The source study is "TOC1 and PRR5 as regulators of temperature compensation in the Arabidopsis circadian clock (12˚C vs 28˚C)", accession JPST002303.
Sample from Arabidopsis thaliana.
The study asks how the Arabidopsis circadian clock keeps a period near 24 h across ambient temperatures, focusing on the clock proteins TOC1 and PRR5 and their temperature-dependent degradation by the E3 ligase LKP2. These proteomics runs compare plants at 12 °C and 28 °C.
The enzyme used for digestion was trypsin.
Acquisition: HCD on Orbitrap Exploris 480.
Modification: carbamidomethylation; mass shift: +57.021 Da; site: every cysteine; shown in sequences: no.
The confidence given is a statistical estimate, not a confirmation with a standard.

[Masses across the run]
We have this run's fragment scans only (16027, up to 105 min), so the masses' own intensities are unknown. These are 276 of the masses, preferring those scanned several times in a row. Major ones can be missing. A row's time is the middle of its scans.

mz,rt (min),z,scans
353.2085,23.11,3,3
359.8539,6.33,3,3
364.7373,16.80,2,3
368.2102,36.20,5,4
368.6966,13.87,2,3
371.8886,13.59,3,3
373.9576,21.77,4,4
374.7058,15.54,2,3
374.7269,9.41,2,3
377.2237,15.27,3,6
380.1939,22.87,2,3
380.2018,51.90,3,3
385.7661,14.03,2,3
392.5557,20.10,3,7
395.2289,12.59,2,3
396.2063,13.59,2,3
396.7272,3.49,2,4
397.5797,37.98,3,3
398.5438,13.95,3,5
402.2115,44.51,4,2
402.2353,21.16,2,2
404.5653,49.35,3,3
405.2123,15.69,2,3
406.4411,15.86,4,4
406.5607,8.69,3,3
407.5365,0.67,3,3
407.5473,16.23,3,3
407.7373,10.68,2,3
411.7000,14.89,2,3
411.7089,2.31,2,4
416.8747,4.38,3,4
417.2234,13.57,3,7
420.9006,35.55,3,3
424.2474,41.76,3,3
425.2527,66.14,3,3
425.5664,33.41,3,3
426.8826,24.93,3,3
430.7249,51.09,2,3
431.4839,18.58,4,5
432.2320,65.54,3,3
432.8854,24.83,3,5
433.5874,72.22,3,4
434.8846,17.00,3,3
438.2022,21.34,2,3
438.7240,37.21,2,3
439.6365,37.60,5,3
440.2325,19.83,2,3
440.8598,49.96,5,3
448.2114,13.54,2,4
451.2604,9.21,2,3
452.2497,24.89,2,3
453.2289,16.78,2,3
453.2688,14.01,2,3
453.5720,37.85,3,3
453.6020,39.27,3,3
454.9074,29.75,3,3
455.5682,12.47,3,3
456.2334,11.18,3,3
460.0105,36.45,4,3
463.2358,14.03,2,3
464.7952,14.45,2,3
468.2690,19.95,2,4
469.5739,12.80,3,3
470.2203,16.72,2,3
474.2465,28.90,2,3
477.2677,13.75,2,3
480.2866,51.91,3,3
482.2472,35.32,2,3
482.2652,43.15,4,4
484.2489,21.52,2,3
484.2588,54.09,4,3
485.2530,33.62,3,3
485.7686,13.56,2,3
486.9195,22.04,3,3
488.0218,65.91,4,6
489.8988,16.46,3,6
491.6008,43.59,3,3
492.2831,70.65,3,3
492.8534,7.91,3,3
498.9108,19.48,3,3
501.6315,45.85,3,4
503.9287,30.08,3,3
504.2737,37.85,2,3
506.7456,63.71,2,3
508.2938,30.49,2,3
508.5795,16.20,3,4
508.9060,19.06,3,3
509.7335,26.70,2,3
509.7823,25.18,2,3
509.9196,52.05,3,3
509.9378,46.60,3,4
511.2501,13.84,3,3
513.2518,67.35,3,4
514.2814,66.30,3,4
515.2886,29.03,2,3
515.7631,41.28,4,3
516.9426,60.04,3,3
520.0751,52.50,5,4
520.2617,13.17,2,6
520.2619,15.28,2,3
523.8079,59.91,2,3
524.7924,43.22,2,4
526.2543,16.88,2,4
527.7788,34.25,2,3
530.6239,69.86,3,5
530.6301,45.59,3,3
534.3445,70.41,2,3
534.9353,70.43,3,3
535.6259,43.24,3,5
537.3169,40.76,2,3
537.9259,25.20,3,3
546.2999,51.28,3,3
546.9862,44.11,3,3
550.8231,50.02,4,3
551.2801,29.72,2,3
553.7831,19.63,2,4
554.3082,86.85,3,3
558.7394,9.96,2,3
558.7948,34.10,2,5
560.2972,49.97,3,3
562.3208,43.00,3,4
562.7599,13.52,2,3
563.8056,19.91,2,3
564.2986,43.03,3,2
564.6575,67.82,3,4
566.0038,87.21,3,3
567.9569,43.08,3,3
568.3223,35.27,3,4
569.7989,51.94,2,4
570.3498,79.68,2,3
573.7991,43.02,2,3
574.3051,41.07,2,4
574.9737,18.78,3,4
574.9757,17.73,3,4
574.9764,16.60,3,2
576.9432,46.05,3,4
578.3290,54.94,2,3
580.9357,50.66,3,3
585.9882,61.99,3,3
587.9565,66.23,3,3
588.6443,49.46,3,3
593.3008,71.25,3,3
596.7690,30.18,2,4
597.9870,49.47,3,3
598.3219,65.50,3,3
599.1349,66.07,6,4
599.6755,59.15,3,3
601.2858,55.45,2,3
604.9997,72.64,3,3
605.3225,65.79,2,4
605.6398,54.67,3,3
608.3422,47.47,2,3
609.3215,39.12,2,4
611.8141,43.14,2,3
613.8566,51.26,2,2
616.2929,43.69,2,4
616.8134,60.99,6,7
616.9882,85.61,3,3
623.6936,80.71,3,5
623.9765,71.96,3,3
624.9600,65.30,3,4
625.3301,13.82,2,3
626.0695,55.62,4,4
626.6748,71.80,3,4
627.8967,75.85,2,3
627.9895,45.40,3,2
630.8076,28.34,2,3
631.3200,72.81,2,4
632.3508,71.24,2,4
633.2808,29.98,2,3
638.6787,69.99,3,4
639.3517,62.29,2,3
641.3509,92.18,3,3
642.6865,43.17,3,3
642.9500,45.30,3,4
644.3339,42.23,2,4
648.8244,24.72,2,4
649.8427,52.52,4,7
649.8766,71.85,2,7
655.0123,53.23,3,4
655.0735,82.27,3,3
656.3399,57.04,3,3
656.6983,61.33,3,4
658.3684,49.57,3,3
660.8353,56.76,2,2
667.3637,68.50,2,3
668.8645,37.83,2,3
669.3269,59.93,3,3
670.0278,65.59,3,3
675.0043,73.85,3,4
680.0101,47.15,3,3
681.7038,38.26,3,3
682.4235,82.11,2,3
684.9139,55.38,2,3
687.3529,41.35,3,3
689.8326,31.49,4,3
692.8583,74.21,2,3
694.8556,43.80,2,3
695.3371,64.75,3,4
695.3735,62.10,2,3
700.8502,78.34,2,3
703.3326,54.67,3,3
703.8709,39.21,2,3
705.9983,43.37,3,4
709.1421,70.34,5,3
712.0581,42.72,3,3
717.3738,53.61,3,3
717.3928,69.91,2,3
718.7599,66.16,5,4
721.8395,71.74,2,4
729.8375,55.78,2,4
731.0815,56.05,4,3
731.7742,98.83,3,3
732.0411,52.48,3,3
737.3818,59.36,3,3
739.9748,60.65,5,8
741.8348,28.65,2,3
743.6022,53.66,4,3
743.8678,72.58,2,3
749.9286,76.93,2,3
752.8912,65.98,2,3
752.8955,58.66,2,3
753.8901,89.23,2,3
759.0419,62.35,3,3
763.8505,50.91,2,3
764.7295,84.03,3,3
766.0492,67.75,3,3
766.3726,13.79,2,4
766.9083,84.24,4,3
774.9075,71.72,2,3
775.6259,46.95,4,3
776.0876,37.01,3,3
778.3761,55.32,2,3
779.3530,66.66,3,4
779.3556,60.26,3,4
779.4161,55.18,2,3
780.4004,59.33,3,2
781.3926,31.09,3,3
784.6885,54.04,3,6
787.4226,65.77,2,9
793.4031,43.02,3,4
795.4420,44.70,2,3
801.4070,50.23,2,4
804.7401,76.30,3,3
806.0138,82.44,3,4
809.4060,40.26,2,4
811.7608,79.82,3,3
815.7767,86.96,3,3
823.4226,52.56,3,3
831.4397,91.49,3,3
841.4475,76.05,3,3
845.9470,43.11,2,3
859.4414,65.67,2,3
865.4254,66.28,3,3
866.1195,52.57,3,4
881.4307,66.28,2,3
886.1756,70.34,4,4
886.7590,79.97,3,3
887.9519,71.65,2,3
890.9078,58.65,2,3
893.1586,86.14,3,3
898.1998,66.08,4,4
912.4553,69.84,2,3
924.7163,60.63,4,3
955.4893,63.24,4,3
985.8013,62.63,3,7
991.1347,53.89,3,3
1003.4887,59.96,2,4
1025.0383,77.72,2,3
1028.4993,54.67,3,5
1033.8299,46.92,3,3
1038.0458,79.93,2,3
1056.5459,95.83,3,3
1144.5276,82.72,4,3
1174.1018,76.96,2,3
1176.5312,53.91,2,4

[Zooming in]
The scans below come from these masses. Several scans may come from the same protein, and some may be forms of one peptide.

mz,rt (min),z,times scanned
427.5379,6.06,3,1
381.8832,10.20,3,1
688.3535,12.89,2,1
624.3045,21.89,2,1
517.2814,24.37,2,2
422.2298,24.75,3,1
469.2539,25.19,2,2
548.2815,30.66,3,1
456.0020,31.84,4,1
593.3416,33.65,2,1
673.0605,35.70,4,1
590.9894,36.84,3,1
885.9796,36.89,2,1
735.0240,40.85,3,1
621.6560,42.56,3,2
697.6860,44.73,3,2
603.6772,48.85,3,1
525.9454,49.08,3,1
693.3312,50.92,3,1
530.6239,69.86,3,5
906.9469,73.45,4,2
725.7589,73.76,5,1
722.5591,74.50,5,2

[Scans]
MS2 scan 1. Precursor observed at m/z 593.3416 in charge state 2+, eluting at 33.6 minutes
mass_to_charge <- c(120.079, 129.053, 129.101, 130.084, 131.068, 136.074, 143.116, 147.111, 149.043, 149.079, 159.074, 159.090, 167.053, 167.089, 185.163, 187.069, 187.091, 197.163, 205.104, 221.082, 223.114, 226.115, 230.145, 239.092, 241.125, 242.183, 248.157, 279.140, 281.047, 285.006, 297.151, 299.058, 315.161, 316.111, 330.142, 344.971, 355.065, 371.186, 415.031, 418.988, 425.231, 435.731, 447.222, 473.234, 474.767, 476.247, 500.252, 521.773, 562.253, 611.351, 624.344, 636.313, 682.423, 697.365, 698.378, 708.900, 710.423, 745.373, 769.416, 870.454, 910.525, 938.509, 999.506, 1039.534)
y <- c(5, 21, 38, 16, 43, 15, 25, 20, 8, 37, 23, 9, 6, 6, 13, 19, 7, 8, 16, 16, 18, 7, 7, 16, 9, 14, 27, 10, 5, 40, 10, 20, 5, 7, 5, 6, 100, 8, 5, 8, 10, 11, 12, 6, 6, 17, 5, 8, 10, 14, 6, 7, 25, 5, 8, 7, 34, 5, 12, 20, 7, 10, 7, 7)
Annotated peaks: [(147.111, "y1 +K"), (248.157, "y2 +T"), (476.247, "y4 +PM"), (611.351, "b5"), (710.423, "b6 +V"), (938.509, "b8 +PM"), (129.101, "y1-H2O"), (130.084, "y1-NH3"), (230.145, "y2-H2O"), (682.423, "a6")]
Top candidate: RNIVQVPMTK
Confidence: 75%
Runners-up: something unlisted (25%)
Protein: Small ribosomal subunit protein uS5c (rps5, P93014), if the peptide is right

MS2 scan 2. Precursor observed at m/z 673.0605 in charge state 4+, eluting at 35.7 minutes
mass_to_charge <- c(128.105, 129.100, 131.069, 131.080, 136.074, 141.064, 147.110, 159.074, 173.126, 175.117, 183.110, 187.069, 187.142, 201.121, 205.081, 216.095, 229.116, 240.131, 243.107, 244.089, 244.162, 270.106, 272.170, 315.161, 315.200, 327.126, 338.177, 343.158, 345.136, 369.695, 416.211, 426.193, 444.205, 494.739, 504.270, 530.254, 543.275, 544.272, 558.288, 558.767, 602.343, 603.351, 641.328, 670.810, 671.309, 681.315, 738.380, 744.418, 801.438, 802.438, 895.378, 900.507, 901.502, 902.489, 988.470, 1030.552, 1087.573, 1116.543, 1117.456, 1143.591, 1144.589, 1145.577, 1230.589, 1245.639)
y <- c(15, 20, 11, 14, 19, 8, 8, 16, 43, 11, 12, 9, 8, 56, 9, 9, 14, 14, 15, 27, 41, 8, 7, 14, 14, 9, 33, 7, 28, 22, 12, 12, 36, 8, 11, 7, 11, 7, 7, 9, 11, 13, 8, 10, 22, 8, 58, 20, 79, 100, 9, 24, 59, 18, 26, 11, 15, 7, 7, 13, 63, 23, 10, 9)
Annotated peaks: [(175.117, "y1 +R"), (504.270, "y4 +SLE"), (641.328, "y5 +H"), (738.380, "y6 +P"), (369.695, "y6^2"), (988.470, "y8 +SY"), (494.739, "y8^2"), (530.254, "y9^2 +A"), (558.767, "y10^2 +G"), (159.074, "b2 +GT"), (670.810, "y12-H2O^2"), (671.309, "y12-NH3^2"), (141.064, "b2-H2O"), (270.106, "b3-H2O"), (131.080, "a2"), (216.095, "GAS internal"), (243.107, "NGA internal"), (338.177, "HSL internal"), (136.074, "immonium Y")]
Top candidate: GTEQYHSQGETLQNGASYPHSLER
Confidence: 90%
Protein: Two-component response regulator-like APRR1 (APRR1, Q9LKL2)
Probably mixed in: VTGGEVGAASSLAPK (2+), giving y1 147.110, b2 201.121, y2 244.162, b4 315.161, y3 315.200, b5 444.205, y6 602.343, y8 744.418, y9 801.438, y10 900.507, y13 1143.591

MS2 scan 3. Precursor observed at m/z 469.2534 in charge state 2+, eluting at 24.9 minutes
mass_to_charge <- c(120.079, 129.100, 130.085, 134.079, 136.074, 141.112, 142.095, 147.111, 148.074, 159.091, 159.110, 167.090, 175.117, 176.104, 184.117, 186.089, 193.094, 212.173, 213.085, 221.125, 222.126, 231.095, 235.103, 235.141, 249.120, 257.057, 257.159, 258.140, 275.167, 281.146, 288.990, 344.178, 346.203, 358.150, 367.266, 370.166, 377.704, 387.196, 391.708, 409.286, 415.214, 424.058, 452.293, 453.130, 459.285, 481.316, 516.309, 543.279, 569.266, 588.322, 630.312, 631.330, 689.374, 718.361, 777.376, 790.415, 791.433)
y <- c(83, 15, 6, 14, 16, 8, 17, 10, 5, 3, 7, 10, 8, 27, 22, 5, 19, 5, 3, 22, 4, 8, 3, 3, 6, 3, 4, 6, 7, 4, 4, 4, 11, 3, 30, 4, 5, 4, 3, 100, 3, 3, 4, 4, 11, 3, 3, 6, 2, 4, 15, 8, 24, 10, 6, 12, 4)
Annotated peaks: [(147.111, "y1 +K"), (275.167, "y2 +Q"), (346.203, "y3 +A"), (459.285, "y4 +L"), (588.322, "y5 +E"), (689.374, "y6 +T"), (790.415, "y7 +T"), (249.120, "b2 +FT"), (129.100, "y1-H2O"), (130.085, "y1-NH3"), (257.159, "y2-H2O"), (258.140, "y2-NH3"), (387.196, "y7-NH3^2"), (221.125, "a2"), (344.178, "TEL internal"), (415.214, "TELA internal"), (120.079, "immonium F")]
Top candidate: FTTELAQK
Confidence: 99%
Protein: Phosphoethanolamine N-methyltransferase 3 (NMT3, Q9C6B9)

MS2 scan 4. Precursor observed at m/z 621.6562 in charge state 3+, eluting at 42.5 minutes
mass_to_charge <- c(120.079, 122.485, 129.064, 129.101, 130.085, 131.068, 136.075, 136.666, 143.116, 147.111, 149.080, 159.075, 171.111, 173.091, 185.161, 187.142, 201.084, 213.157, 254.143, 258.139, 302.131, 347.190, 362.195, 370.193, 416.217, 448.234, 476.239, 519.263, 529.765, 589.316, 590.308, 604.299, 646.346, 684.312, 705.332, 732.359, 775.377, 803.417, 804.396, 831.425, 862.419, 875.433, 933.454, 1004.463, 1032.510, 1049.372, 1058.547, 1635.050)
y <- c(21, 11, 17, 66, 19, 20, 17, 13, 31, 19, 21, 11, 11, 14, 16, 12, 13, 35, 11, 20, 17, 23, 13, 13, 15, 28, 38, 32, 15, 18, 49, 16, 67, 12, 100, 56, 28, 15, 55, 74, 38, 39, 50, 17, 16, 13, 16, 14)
Annotated peaks: [(147.111, "y1 +K"), (362.195, "y3 +NT"), (476.239, "y4 +N"), (646.346, "y6 +GI"), (862.419, "y8 +SE"), (933.454, "y9 +A"), (129.064, "b2 +GA"), (604.299, "b6"), (732.359, "b7 +Q"), (831.425, "b8 +V"), (416.217, "b8^2"), (129.101, "y1-H2O"), (130.085, "y1-NH3"), (173.091, "y3-NH3^2"), (120.079, "immonium F")]
Top candidate: GAAEKFQVVASEGINNTK
Confidence: 99%
Protein: Two-component response regulator-like APRR1 (APRR1, Q9LKL2)

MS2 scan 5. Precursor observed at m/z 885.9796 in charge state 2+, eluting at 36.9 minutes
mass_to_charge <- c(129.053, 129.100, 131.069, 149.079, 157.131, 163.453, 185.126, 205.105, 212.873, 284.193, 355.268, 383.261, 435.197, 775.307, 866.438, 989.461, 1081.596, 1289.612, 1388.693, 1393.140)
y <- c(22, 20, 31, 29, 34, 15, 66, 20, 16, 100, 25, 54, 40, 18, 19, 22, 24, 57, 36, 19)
Annotated peaks: [(435.197, "y4"), (1289.612, "y13"), (185.126, "b2 +AI"), (284.193, "b3 +V"), (383.261, "b4 +V"), (1081.596, "b11"), (129.100, "y1-H2O"), (157.131, "a2"), (355.268, "a4")]
Top candidate: AIVVVGDKQGNVGVGCAK
Confidence: 90%
Protein: Small ribosomal subunit protein uS5c (rps5, P93014)

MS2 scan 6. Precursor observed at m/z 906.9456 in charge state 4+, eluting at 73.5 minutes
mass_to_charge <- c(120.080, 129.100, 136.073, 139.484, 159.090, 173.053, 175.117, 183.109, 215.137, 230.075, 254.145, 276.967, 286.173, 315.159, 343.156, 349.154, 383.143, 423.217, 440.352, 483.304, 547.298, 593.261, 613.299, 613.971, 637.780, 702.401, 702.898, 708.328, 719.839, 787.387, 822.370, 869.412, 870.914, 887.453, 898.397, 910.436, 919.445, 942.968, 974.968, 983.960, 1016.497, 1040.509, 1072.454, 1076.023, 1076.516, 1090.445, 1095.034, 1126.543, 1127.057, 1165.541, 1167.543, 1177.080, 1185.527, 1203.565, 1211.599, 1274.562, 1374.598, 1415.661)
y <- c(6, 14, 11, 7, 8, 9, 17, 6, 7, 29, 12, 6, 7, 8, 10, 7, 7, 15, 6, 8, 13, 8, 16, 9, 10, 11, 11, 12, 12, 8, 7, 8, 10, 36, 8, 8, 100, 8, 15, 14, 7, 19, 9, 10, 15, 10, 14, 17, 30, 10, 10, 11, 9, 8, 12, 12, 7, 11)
Annotated peaks: [(175.117, "y1 +R"), (547.298, "y4 +PM[Oxidation]K"), (1165.541, "y10"), (1415.661, "y12 +HL"), (708.328, "y12^2"), (870.914, "y15^2 +PLD"), (919.445, "y16^2 +P"), (613.299, "y16^3"), (983.960, "y17^2 +E"), (1040.509, "y18^2 +I"), (1076.023, "y19^2 +A"), (1126.543, "y20^2 +T"), (1211.599, "y22^2 +AV"), (173.053, "b2 +DG"), (230.075, "b3 +G"), (343.156, "b4 +L"), (1090.445, "b13"), (1274.562, "b15 +LA"), (887.453, "y16-CH4SO^2"), (910.436, "y16-H2O^2"), (974.968, "y17-H2O^2"), (1072.454, "b13-H2O"), (1185.527, "b14-H2O"), (315.159, "a4"), (286.173, "TAI internal"), (423.217, "PPLD internal"), (1076.516, "y19^2 M+1")]
Top candidate: DGGLGADGTATSSLAVTAIEPPLDHLAGSHHEPM[Oxidation]KR
Confidence: 90%
Protein: Two-component response regulator-like APRR1 (APRR1, Q9LKL2)

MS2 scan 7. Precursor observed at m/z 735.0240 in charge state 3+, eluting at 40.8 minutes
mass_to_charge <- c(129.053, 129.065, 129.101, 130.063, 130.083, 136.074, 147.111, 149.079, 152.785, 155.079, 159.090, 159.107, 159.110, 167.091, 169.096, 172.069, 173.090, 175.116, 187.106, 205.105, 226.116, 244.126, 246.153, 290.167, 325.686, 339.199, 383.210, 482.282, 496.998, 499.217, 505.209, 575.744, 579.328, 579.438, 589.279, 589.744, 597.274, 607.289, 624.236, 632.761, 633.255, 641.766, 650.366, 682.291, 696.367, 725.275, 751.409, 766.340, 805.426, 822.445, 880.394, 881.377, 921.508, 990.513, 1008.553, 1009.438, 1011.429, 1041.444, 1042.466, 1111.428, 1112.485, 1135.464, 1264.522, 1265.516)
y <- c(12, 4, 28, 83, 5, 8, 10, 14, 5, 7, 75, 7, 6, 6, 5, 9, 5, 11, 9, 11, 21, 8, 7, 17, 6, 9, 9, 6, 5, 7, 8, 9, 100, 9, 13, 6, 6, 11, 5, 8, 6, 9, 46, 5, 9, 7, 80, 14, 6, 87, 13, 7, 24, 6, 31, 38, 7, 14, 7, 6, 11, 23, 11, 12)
Annotated peaks: [(175.116, "y1 +R"), (246.153, "y2 +A"), (383.210, "y3 +H"), (482.282, "y4 +V"), (579.328, "y5 +P"), (290.167, "y5^2"), (650.366, "y6 +A"), (325.686, "y6^2"), (751.409, "y7 +T"), (822.445, "y8 +A"), (921.508, "y9 +V"), (1008.553, "y10 +S"), (172.069, "b2 +GN"), (766.340, "b7"), (505.209, "b9^2 +NE"), (641.766, "b11^2 +WS"), (805.426, "y8-NH3"), (589.744, "b10-NH3^2"), (1264.522, "b11-H2O"), (1265.516, "b11-NH3"), (632.761, "b11-H2O^2"), (633.255, "b11-NH3^2"), (682.291, "b12-H2O^2"), (155.079, "AT-H2O internal"), (159.110, "SV-CO internal"), (169.096, "AP internal"), (173.090, "AT internal"), (187.106, "SV internal"), (226.116, "ATA-H2O internal"), (244.126, "ATA internal"), (159.090, "immonium W")]
Top candidate: GNLSHQENEWSVATAPVHAR
Confidence: 99%
Protein: Two-component response regulator-like APRR1 (APRR1, Q9LKL2)

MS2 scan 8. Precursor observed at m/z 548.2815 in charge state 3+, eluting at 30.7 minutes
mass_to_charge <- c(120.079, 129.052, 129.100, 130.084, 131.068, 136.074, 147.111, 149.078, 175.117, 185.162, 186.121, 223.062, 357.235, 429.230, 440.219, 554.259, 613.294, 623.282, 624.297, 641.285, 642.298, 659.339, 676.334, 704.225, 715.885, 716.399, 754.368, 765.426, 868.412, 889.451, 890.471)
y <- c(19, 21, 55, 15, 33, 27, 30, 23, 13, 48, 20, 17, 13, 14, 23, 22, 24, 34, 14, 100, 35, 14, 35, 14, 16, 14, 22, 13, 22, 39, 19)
Annotated peaks: no ion series assigned
Top candidate: unassigned

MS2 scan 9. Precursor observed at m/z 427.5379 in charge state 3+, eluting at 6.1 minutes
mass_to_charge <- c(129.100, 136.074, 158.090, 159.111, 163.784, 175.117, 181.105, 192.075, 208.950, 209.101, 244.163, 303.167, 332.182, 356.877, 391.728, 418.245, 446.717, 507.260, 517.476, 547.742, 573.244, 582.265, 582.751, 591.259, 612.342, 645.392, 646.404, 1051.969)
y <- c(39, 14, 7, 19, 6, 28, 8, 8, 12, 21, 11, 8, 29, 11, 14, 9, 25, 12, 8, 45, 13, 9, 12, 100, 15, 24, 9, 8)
Annotated peaks: [(175.117, "y1 +R"), (303.167, "y2 +Q"), (507.260, "y4 +GF"), (332.182, "y5^2 +R"), (446.717, "y7^2 +ND"), (547.742, "y9^2 +SD"), (591.259, "y10^2 +S"), (158.090, "y1-NH3"), (582.265, "y10-H2O^2"), (582.751, "y10-NH3^2"), (159.111, "a2")]
Top candidate: VSSDNDRGFQR
Confidence: 99%
Protein: Phosphoethanolamine N-methyltransferase 3 (NMT3, Q9C6B9)

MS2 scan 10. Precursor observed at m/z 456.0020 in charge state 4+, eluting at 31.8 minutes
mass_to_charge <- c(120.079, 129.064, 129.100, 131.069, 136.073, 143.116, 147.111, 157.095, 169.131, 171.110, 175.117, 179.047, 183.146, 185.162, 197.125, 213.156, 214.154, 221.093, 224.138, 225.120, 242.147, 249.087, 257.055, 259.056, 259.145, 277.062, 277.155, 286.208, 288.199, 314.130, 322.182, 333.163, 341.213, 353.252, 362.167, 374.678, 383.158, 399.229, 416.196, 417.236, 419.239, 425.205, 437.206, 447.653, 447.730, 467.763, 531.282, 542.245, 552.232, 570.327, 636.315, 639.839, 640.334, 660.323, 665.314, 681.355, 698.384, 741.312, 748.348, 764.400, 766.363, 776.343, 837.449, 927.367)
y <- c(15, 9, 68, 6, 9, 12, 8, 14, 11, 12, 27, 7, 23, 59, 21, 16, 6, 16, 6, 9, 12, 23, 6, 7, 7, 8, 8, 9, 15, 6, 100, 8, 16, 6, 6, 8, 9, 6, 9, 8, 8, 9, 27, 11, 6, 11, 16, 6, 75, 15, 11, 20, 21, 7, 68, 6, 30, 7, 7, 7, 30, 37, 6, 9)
Annotated peaks: [(175.117, "y1 +R"), (288.199, "y2 +I"), (417.236, "y3 +E"), (531.282, "y4 +N"), (660.323, "y5 +E"), (171.110, "b2 +VA"), (419.239, "b8^2"), (467.763, "b9^2 +P"), (399.229, "y3-H2O"), (143.116, "a2")]
Top candidate: VAKPKPESPINENEIR
Confidence: 90%
Protein: F17A9.19 protein (F17A9.19, Q9M8Z6)

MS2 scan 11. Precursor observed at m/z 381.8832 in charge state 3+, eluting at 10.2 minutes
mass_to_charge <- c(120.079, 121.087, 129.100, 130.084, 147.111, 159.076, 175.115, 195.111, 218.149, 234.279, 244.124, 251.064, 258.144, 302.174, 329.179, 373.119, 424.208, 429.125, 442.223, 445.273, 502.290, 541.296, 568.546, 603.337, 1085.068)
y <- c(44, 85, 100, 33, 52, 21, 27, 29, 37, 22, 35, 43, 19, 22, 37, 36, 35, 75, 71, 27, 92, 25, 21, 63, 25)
Annotated peaks: [(147.111, "y1 +K"), (218.149, "y2 +A"), (445.273, "y4 +VQ"), (502.290, "y5 +G"), (603.337, "y6 +T"), (302.174, "y6^2"), (244.124, "b2 +KD"), (442.223, "b4 +PT"), (541.296, "b5 +V"), (129.100, "y1-H2O"), (130.084, "y1-NH3"), (329.179, "y3-NH3"), (424.208, "b4-H2O"), (159.076, "TG internal"), (258.144, "VTG internal")]
Top candidate: KDPTVTGVQAK
Confidence: 99%
Protein: Uncharacterized protein (AXX17_At1g22560, A0A178W2X9)

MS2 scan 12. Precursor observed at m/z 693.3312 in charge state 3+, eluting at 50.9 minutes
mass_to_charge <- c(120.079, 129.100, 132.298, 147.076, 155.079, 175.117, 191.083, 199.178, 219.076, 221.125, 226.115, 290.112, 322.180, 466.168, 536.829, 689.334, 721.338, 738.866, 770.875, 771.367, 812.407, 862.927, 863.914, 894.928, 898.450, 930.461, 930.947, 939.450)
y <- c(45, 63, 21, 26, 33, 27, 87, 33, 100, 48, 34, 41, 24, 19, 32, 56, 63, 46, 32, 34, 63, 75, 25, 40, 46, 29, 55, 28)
Annotated peaks: [(175.117, "y1 +R"), (721.338, "y12^2"), (770.875, "y13^2 +V"), (894.928, "y15^2 +TF"), (930.461, "y16^2 +A"), (219.076, "b2 +M[Oxidation]A"), (290.112, "b3 +A"), (862.927, "y15-CH4SO^2"), (898.450, "y16-CH4SO^2"), (155.079, "b2-CH4SO"), (226.115, "b3-CH4SO"), (191.083, "a2"), (120.079, "immonium F")]
Top candidate: M[Oxidation]AATFVGNSTSIQEM[Oxidation]FRR
Confidence: 90%
Protein: Tubulin beta-5 chain (TUBB5, P29513)

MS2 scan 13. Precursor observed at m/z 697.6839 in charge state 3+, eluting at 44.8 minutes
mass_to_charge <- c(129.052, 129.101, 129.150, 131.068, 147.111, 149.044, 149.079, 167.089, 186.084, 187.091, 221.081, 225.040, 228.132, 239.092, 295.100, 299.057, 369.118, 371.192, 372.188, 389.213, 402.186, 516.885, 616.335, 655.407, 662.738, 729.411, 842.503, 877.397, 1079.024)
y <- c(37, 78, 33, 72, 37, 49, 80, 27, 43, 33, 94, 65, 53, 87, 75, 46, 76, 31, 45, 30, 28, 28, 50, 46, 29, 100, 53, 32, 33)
Annotated peaks: [(147.111, "y1 +K"), (389.213, "y3 +QN"), (616.335, "y5 +NI"), (729.411, "y6 +L"), (842.503, "y7 +I"), (186.084, "b2 +GQ"), (877.397, "b8"), (129.101, "y1-H2O"), (372.188, "y3-NH3")]
Top candidate: GQM[Oxidation]STKEVDEQILNIQNK
Confidence: 90%
Protein: Tubulin beta-5 chain (TUBB5, P29513)

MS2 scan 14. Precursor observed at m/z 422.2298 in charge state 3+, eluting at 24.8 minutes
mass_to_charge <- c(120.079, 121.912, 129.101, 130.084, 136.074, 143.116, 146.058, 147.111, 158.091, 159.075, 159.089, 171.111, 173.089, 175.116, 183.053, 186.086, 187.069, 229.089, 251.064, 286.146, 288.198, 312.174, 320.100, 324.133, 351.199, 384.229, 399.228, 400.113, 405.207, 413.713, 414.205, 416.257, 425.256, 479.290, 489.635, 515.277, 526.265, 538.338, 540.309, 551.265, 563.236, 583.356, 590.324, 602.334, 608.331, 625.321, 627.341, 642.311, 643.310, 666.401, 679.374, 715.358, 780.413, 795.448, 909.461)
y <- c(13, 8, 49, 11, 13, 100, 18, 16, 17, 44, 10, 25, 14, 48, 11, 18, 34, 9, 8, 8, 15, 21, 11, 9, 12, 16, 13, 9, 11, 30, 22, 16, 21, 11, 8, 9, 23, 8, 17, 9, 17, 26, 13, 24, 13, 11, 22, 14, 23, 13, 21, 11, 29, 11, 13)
Annotated peaks: [(175.116, "y1 +R"), (312.174, "y2 +H"), (425.256, "y3 +I"), (538.338, "y4 +I"), (666.401, "y5 +Q"), (795.448, "y6 +E"), (171.111, "b2 +VA"), (158.091, "y1-NH3"), (143.116, "a2")]
Top candidate: VANNAEQIIHR
Confidence: 99%
Protein: hypothetical protein (AT9943_LOCUS19082, A0A7G2FEF9)

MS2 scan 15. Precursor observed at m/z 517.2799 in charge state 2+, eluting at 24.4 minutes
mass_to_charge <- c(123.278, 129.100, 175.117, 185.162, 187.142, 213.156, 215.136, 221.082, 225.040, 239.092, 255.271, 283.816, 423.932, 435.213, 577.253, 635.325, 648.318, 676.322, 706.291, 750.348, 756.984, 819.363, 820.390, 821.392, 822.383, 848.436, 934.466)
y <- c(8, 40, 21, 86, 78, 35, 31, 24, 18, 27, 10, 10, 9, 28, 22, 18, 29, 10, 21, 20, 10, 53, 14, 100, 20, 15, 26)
Annotated peaks: [(435.213, "y5"), (635.325, "y7 +SL"), (750.348, "y8 +D"), (821.392, "y9 +A"), (934.466, "y10 +L"), (213.156, "b2 +VL"), (129.100, "y1-H2O"), (185.162, "a2")]
Top candidate: VLADSLGGSSK
Confidence: 99%
Protein: Kinesin-like protein KIN-14A (KIN14A, Q9LX99)

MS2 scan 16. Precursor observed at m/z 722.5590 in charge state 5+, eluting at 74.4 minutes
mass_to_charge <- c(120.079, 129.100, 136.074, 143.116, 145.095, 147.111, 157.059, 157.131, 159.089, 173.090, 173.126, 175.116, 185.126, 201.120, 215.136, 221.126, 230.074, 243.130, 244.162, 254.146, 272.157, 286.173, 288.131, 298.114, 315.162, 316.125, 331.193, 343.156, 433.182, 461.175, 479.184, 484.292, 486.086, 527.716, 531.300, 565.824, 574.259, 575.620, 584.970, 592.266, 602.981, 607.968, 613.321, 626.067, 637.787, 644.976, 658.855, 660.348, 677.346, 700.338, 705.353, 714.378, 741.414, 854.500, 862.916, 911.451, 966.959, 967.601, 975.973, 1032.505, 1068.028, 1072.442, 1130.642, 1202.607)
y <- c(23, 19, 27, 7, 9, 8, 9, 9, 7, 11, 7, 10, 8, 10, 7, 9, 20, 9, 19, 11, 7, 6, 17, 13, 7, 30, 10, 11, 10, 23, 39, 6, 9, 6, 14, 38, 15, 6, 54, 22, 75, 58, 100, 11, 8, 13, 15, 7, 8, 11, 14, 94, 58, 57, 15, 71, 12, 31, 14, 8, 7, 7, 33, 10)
Against scan 6, the neutral mass is about 15.99 Da lighter. Shared peaks include scan 6's b3, b4 and y1. Moved by the same mass, divided by the ion's charge: that scan's y4 to 531.300, y12^2 to 700.338, y15^2 to 862.916, y16^2 to 911.451, y16^3 to 607.968.
Annotated peaks: [(175.116, "y1 +R"), (531.300, "y4 +PMK"), (700.338, "y12^2"), (862.916, "y15^2 +PLD"), (575.620, "y15^3"), (911.451, "y16^2 +P"), (607.968, "y16^3"), (975.973, "y17^2 +E"), (1032.505, "y18^2 +I"), (1068.028, "y19^2 +A"), (230.074, "b3 +DGG"), (343.156, "b4 +L"), (966.959, "y17-H2O^2"), (1072.442, "b13-H2O"), (315.162, "a4")]
Top candidate: DGGLGADGTATSSLAVTAIEPPLDHLAGSHHEPMKR
Confidence: 90%
Protein: Two-component response regulator-like APRR1 (APRR1, Q9LKL2)

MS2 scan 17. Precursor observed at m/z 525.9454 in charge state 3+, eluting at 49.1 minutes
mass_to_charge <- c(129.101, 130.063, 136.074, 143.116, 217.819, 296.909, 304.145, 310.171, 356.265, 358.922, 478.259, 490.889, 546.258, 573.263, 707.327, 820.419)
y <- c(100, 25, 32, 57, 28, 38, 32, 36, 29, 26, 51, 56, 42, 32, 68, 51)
Annotated peaks: [(310.171, "y2 +YK"), (478.259, "y4 +PA"), (707.327, "y6 +DN"), (820.419, "y7 +I"), (546.258, "b5"), (129.101, "y1-H2O"), (136.074, "immonium Y")]
Top candidate: GKWSSPLIDNPAYK
Confidence: 90%
Protein: Calnexin homolog 1 (CNX1, P29402) (or a close relative)

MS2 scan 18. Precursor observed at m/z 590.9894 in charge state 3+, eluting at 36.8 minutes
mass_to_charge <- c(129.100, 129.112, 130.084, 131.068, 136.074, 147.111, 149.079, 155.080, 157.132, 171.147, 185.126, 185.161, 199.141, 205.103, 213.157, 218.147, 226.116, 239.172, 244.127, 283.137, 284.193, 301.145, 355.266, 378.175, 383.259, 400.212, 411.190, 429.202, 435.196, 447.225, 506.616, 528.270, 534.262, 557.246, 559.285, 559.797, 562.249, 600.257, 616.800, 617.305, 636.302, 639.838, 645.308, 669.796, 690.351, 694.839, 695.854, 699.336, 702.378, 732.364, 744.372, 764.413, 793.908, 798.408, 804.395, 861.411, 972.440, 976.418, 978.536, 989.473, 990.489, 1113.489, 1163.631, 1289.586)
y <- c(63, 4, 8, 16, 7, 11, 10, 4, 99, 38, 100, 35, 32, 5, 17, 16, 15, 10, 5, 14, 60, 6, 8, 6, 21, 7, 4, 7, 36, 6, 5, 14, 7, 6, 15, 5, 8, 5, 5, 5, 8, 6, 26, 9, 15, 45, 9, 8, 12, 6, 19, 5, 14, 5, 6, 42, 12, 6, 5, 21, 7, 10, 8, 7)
Same neutral mass as scan 5, at another charge and at about the same time. Shared peaks include that scan's b2, b3, b4 and y4.
Annotated peaks: [(147.111, "y1 +K"), (218.147, "y2 +A"), (378.175, "y3 +C"), (435.196, "y4 +G"), (534.262, "y5 +V"), (690.351, "y7 +VG"), (804.395, "y8 +N"), (861.411, "y9 +G"), (989.473, "y10 +Q"), (559.285, "y11^2 +K"), (616.800, "y12^2 +D"), (645.308, "y13^2 +G"), (694.839, "y14^2 +V"), (744.372, "y15^2 +V"), (793.908, "y16^2 +V"), (185.126, "b2 +AI"), (284.193, "b3 +V"), (383.259, "b4 +V"), (129.100, "y1-H2O"), (130.084, "y1-NH3"), (972.440, "y10-NH3"), (636.302, "y13-H2O^2"), (1163.631, "b12-NH3"), (157.132, "a2"), (355.266, "a4"), (171.147, "VV-CO internal"), (185.161, "IV-CO internal"), (199.141, "VV internal"), (213.157, "IV internal"), (244.127, "DK internal"), (301.145, "GDK internal"), (400.212, "VGDK internal"), (429.202, "GDKQ internal"), (617.305, "y12^2 M+1")]
Top candidate: AIVVVGDKQGNVGVGCAK
Confidence: 99%
Protein: Small ribosomal subunit protein uS5c (rps5, P93014)

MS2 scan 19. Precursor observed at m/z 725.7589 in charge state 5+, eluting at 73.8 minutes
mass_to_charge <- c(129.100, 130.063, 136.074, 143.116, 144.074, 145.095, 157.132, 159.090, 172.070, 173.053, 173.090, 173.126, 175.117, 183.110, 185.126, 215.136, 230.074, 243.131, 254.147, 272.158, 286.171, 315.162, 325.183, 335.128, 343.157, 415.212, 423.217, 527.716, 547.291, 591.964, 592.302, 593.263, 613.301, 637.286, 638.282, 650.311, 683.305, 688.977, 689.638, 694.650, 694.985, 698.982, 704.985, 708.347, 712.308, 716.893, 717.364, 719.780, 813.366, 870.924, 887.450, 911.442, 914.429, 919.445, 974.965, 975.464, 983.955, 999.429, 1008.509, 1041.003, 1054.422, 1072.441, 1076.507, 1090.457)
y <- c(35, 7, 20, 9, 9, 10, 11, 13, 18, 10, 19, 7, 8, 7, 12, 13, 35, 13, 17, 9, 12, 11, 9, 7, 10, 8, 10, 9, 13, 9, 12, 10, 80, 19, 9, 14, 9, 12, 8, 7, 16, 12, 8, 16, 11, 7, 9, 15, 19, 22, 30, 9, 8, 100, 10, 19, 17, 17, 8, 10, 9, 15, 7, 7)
The same neutral mass as scan 6, at another charge and at about the same time. Shared peaks include scan 6's b3, b4, b13, y1, y4, y15^2, y16^2 and y16^3.
Annotated peaks: [(175.117, "y1 +R"), (547.291, "y4 +PM[Oxidation]K"), (708.347, "y12^2"), (870.924, "y15^2 +PLD"), (919.445, "y16^2 +P"), (613.301, "y16^3"), (173.053, "b2 +DG"), (230.074, "b3 +G"), (343.157, "b4 +L"), (1090.457, "b13"), (887.450, "y16-CH4SO^2"), (974.965, "y17-H2O^2"), (975.464, "y17-NH3^2"), (1072.441, "b13-H2O"), (315.162, "a4"), (254.147, "SLA-H2O internal"), (272.158, "SLA internal"), (286.171, "TAI internal"), (415.212, "TAIE internal"), (423.217, "PPLD internal")]
Top candidate: DGGLGADGTATSSLAVTAIEPPLDHLAGSHHEPM[Oxidation]KR
Confidence: 90%
Protein: Two-component response regulator-like APRR1 (APRR1, Q9LKL2)

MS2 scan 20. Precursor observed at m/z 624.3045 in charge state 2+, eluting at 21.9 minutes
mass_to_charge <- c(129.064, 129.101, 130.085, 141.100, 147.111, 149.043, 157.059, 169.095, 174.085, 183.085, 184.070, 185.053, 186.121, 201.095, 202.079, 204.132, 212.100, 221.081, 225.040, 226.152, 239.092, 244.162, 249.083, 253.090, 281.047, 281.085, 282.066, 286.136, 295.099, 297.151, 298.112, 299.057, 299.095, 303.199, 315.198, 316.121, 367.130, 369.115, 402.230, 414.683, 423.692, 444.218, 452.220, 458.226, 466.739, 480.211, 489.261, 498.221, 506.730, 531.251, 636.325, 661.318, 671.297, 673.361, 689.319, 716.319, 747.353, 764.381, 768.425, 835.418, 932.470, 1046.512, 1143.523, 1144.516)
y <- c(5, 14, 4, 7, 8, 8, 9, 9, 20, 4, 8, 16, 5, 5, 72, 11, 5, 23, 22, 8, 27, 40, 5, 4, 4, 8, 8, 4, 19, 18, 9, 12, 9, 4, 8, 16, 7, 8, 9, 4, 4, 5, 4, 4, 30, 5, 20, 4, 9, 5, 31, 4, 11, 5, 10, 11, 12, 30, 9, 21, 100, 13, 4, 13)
Annotated peaks: [(147.111, "y1 +K"), (244.162, "y2 +P"), (315.198, "y3 +A"), (402.230, "y4 +S"), (489.261, "y5 +S"), (636.325, "y6 +F"), (764.381, "y7 +Q"), (835.418, "y8 +A"), (932.470, "y9 +P"), (466.739, "y9^2"), (1046.512, "y10 +N"), (202.079, "b2 +NS"), (316.121, "b3 +N"), (129.101, "y1-H2O"), (130.085, "y1-NH3"), (226.152, "y2-H2O"), (747.353, "y7-NH3"), (458.226, "y9-NH3^2"), (184.070, "b2-H2O"), (185.053, "b2-NH3"), (298.112, "b3-H2O"), (299.095, "b3-NH3"), (174.085, "a2"), (141.100, "PA-CO internal"), (169.095, "PA internal"), (212.100, "NP internal"), (297.151, "PAQ internal"), (444.218, "PAQF internal"), (531.251, "PAQFS internal")]
Top candidate: NSNPAQFSSAPK
Confidence: 99%
Protein: Two-component response regulator-like APRR1 (APRR1, Q9LKL2)

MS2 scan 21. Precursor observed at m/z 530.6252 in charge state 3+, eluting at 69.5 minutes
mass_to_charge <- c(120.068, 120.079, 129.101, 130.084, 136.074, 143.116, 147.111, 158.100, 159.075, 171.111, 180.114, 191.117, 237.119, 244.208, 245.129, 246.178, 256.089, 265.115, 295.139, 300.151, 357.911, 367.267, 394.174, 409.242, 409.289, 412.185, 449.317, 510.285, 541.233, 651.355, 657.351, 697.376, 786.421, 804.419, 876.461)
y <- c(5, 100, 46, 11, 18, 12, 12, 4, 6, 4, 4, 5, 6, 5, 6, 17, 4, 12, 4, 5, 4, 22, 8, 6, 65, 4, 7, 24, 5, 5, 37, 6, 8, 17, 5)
Annotated peaks: [(147.111, "y1 +K"), (246.178, "y2 +V"), (409.242, "y3 +Y"), (510.285, "y4 +T"), (657.351, "y5 +F"), (804.419, "y6 +F"), (786.421, "b8"), (129.101, "y1-H2O"), (130.084, "y1-NH3"), (697.376, "b7-H2O"), (143.116, "IG-CO internal"), (159.075, "SA internal"), (171.111, "IG internal"), (237.119, "TY-CO internal"), (265.115, "TY internal"), (295.139, "FF internal"), (300.151, "IGE internal"), (120.079, "immonium F"), (136.074, "immonium Y")]
Top candidate: LKIGESSAFFTYVK
Confidence: 90%
Protein: Two-component response regulator-like APRR1 (APRR1, Q9LKL2)

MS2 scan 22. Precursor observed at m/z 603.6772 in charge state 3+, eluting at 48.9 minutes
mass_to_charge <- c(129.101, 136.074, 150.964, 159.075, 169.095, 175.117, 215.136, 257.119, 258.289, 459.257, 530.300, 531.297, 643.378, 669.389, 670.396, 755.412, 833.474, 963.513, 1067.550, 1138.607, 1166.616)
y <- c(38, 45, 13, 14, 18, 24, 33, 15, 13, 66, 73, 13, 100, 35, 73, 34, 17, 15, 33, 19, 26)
Annotated peaks: [(175.117, "y1 +R"), (459.257, "y5"), (530.300, "y6 +A"), (643.378, "y7 +I"), (755.412, "b7"), (1067.550, "b11"), (1166.616, "b12 +V"), (159.075, "AS internal"), (169.095, "PA internal"), (257.119, "AGGA internal")]
Top candidate: VMLRPASPGTGVIAGGAVR
Confidence: 90%
Protein: Small ribosomal subunit protein uS5c (rps5, P93014)

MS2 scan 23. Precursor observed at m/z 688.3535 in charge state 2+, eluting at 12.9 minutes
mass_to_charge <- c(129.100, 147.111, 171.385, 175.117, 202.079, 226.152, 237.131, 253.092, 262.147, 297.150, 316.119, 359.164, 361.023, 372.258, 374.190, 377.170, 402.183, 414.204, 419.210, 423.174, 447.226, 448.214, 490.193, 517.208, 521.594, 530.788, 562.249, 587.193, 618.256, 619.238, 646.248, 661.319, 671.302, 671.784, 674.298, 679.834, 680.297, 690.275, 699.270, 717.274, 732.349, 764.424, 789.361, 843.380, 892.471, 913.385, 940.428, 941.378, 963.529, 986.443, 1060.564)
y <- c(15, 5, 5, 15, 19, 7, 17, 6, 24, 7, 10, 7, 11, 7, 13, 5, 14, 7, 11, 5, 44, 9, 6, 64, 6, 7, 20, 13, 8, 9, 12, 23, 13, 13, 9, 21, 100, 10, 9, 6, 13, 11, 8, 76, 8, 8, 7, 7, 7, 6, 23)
Relative to scan 20, this peptide measures about 128.10 Da heavier. Recurring here: that scan's b2, b3 and y1. Shifted by that mass: that scan's y2 to 372.258 (y3 here), y6 to 764.424 (y7 here), y7 to 892.471 (y8 here), y8 to 963.529 (y9 here), y9 to 1060.564 (y10 here).
Annotated peaks: [(147.111, "y1 +K"), (372.258, "y3 +PK"), (764.424, "y7"), (892.471, "y8 +Q"), (963.529, "y9 +A"), (1060.564, "y10 +P"), (530.788, "y10^2"), (202.079, "b2 +NS"), (316.119, "b3 +N"), (129.100, "y1-H2O"), (986.443, "b10-H2O"), (679.834, "parent-NH3^2")]
Top candidate: NSNPAQFSSAPKK
Confidence: 99%
Protein: Two-component response regulator-like APRR1 (APRR1, Q9LKL2)

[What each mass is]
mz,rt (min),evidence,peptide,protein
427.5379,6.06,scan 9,VSSDNDRGFQR,NMT3
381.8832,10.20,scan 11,KDPTVTGVQAK,Uncharacterized protein (A0A178W2X9)
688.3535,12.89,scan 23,NSNPAQFSSAPKK,APRR1
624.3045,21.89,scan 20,NSNPAQFSSAPK,APRR1
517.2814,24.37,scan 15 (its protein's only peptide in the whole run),VLADSLGGSSK,KIN14A (rests on one peptide)
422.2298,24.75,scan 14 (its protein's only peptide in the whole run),VANNAEQIIHR,hypothetical protein (A0A7G2FEF9) (rests on one peptide)
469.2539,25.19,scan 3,FTTELAQK,NMT3
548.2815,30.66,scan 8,unlabelled,-
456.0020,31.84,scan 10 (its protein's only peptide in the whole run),VAKPKPESPINENEIR,F17A9.19 (rests on one peptide)
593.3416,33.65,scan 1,RNIVQVPMTK (uncertain),"rps5, if the peptide is right"
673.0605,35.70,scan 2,GTEQYHSQGETLQNGASYPHSLER,APRR1
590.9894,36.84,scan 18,AIVVVGDKQGNVGVGCAK,rps5
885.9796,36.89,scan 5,AIVVVGDKQGNVGVGCAK,rps5
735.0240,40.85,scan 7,GNLSHQENEWSVATAPVHAR,APRR1
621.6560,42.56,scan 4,GAAEKFQVVASEGINNTK,APRR1
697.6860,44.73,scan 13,GQM[Oxidation]STKEVDEQILNIQNK,TUBB5
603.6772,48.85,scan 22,VMLRPASPGTGVIAGGAVR,rps5
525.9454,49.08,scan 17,GKWSSPLIDNPAYK,CNX1 (or a close relative)
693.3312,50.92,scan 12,M[Oxidation]AATFVGNSTSIQEM[Oxidation]FRR,TUBB5
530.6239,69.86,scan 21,LKIGESSAFFTYVK,APRR1
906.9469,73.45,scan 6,DGGLGADGTATSSLAVTAIEPPLDHLAGSHHEPM[Oxidation]KR,APRR1
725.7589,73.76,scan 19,DGGLGADGTATSSLAVTAIEPPLDHLAGSHHEPM[Oxidation]KR,APRR1
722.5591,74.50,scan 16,DGGLGADGTATSSLAVTAIEPPLDHLAGSHHEPMKR,APRR1

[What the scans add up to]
- Scans 2, 4, 6, 7, 16, 19, 20, 21 and 23: 7 peptides of Two-component response regulator-like APRR1 (APRR1, Q9LKL2). These scans cover residues 191-259, 262-275, 350-367 and 374-397 of its 618 residues.
- Scans 3 and 9: 2 peptides of Phosphoethanolamine N-methyltransferase 3 (NMT3, Q9C6B9). These scans cover residues 66-73 and 228-238 of its 490 residues.
- Scans 5, 18 and 22: 2 peptides of Small ribosomal subunit protein uS5c (rps5, P93014). These scans cover residues 171-188 and 231-249 of its 303 residues. Scan 1 may belong here too.
- Scans 12 and 13: 2 peptides of Tubulin beta-5 chain (TUBB5, P29513). These scans cover residues 320-337 and 364-381 of its 449 residues.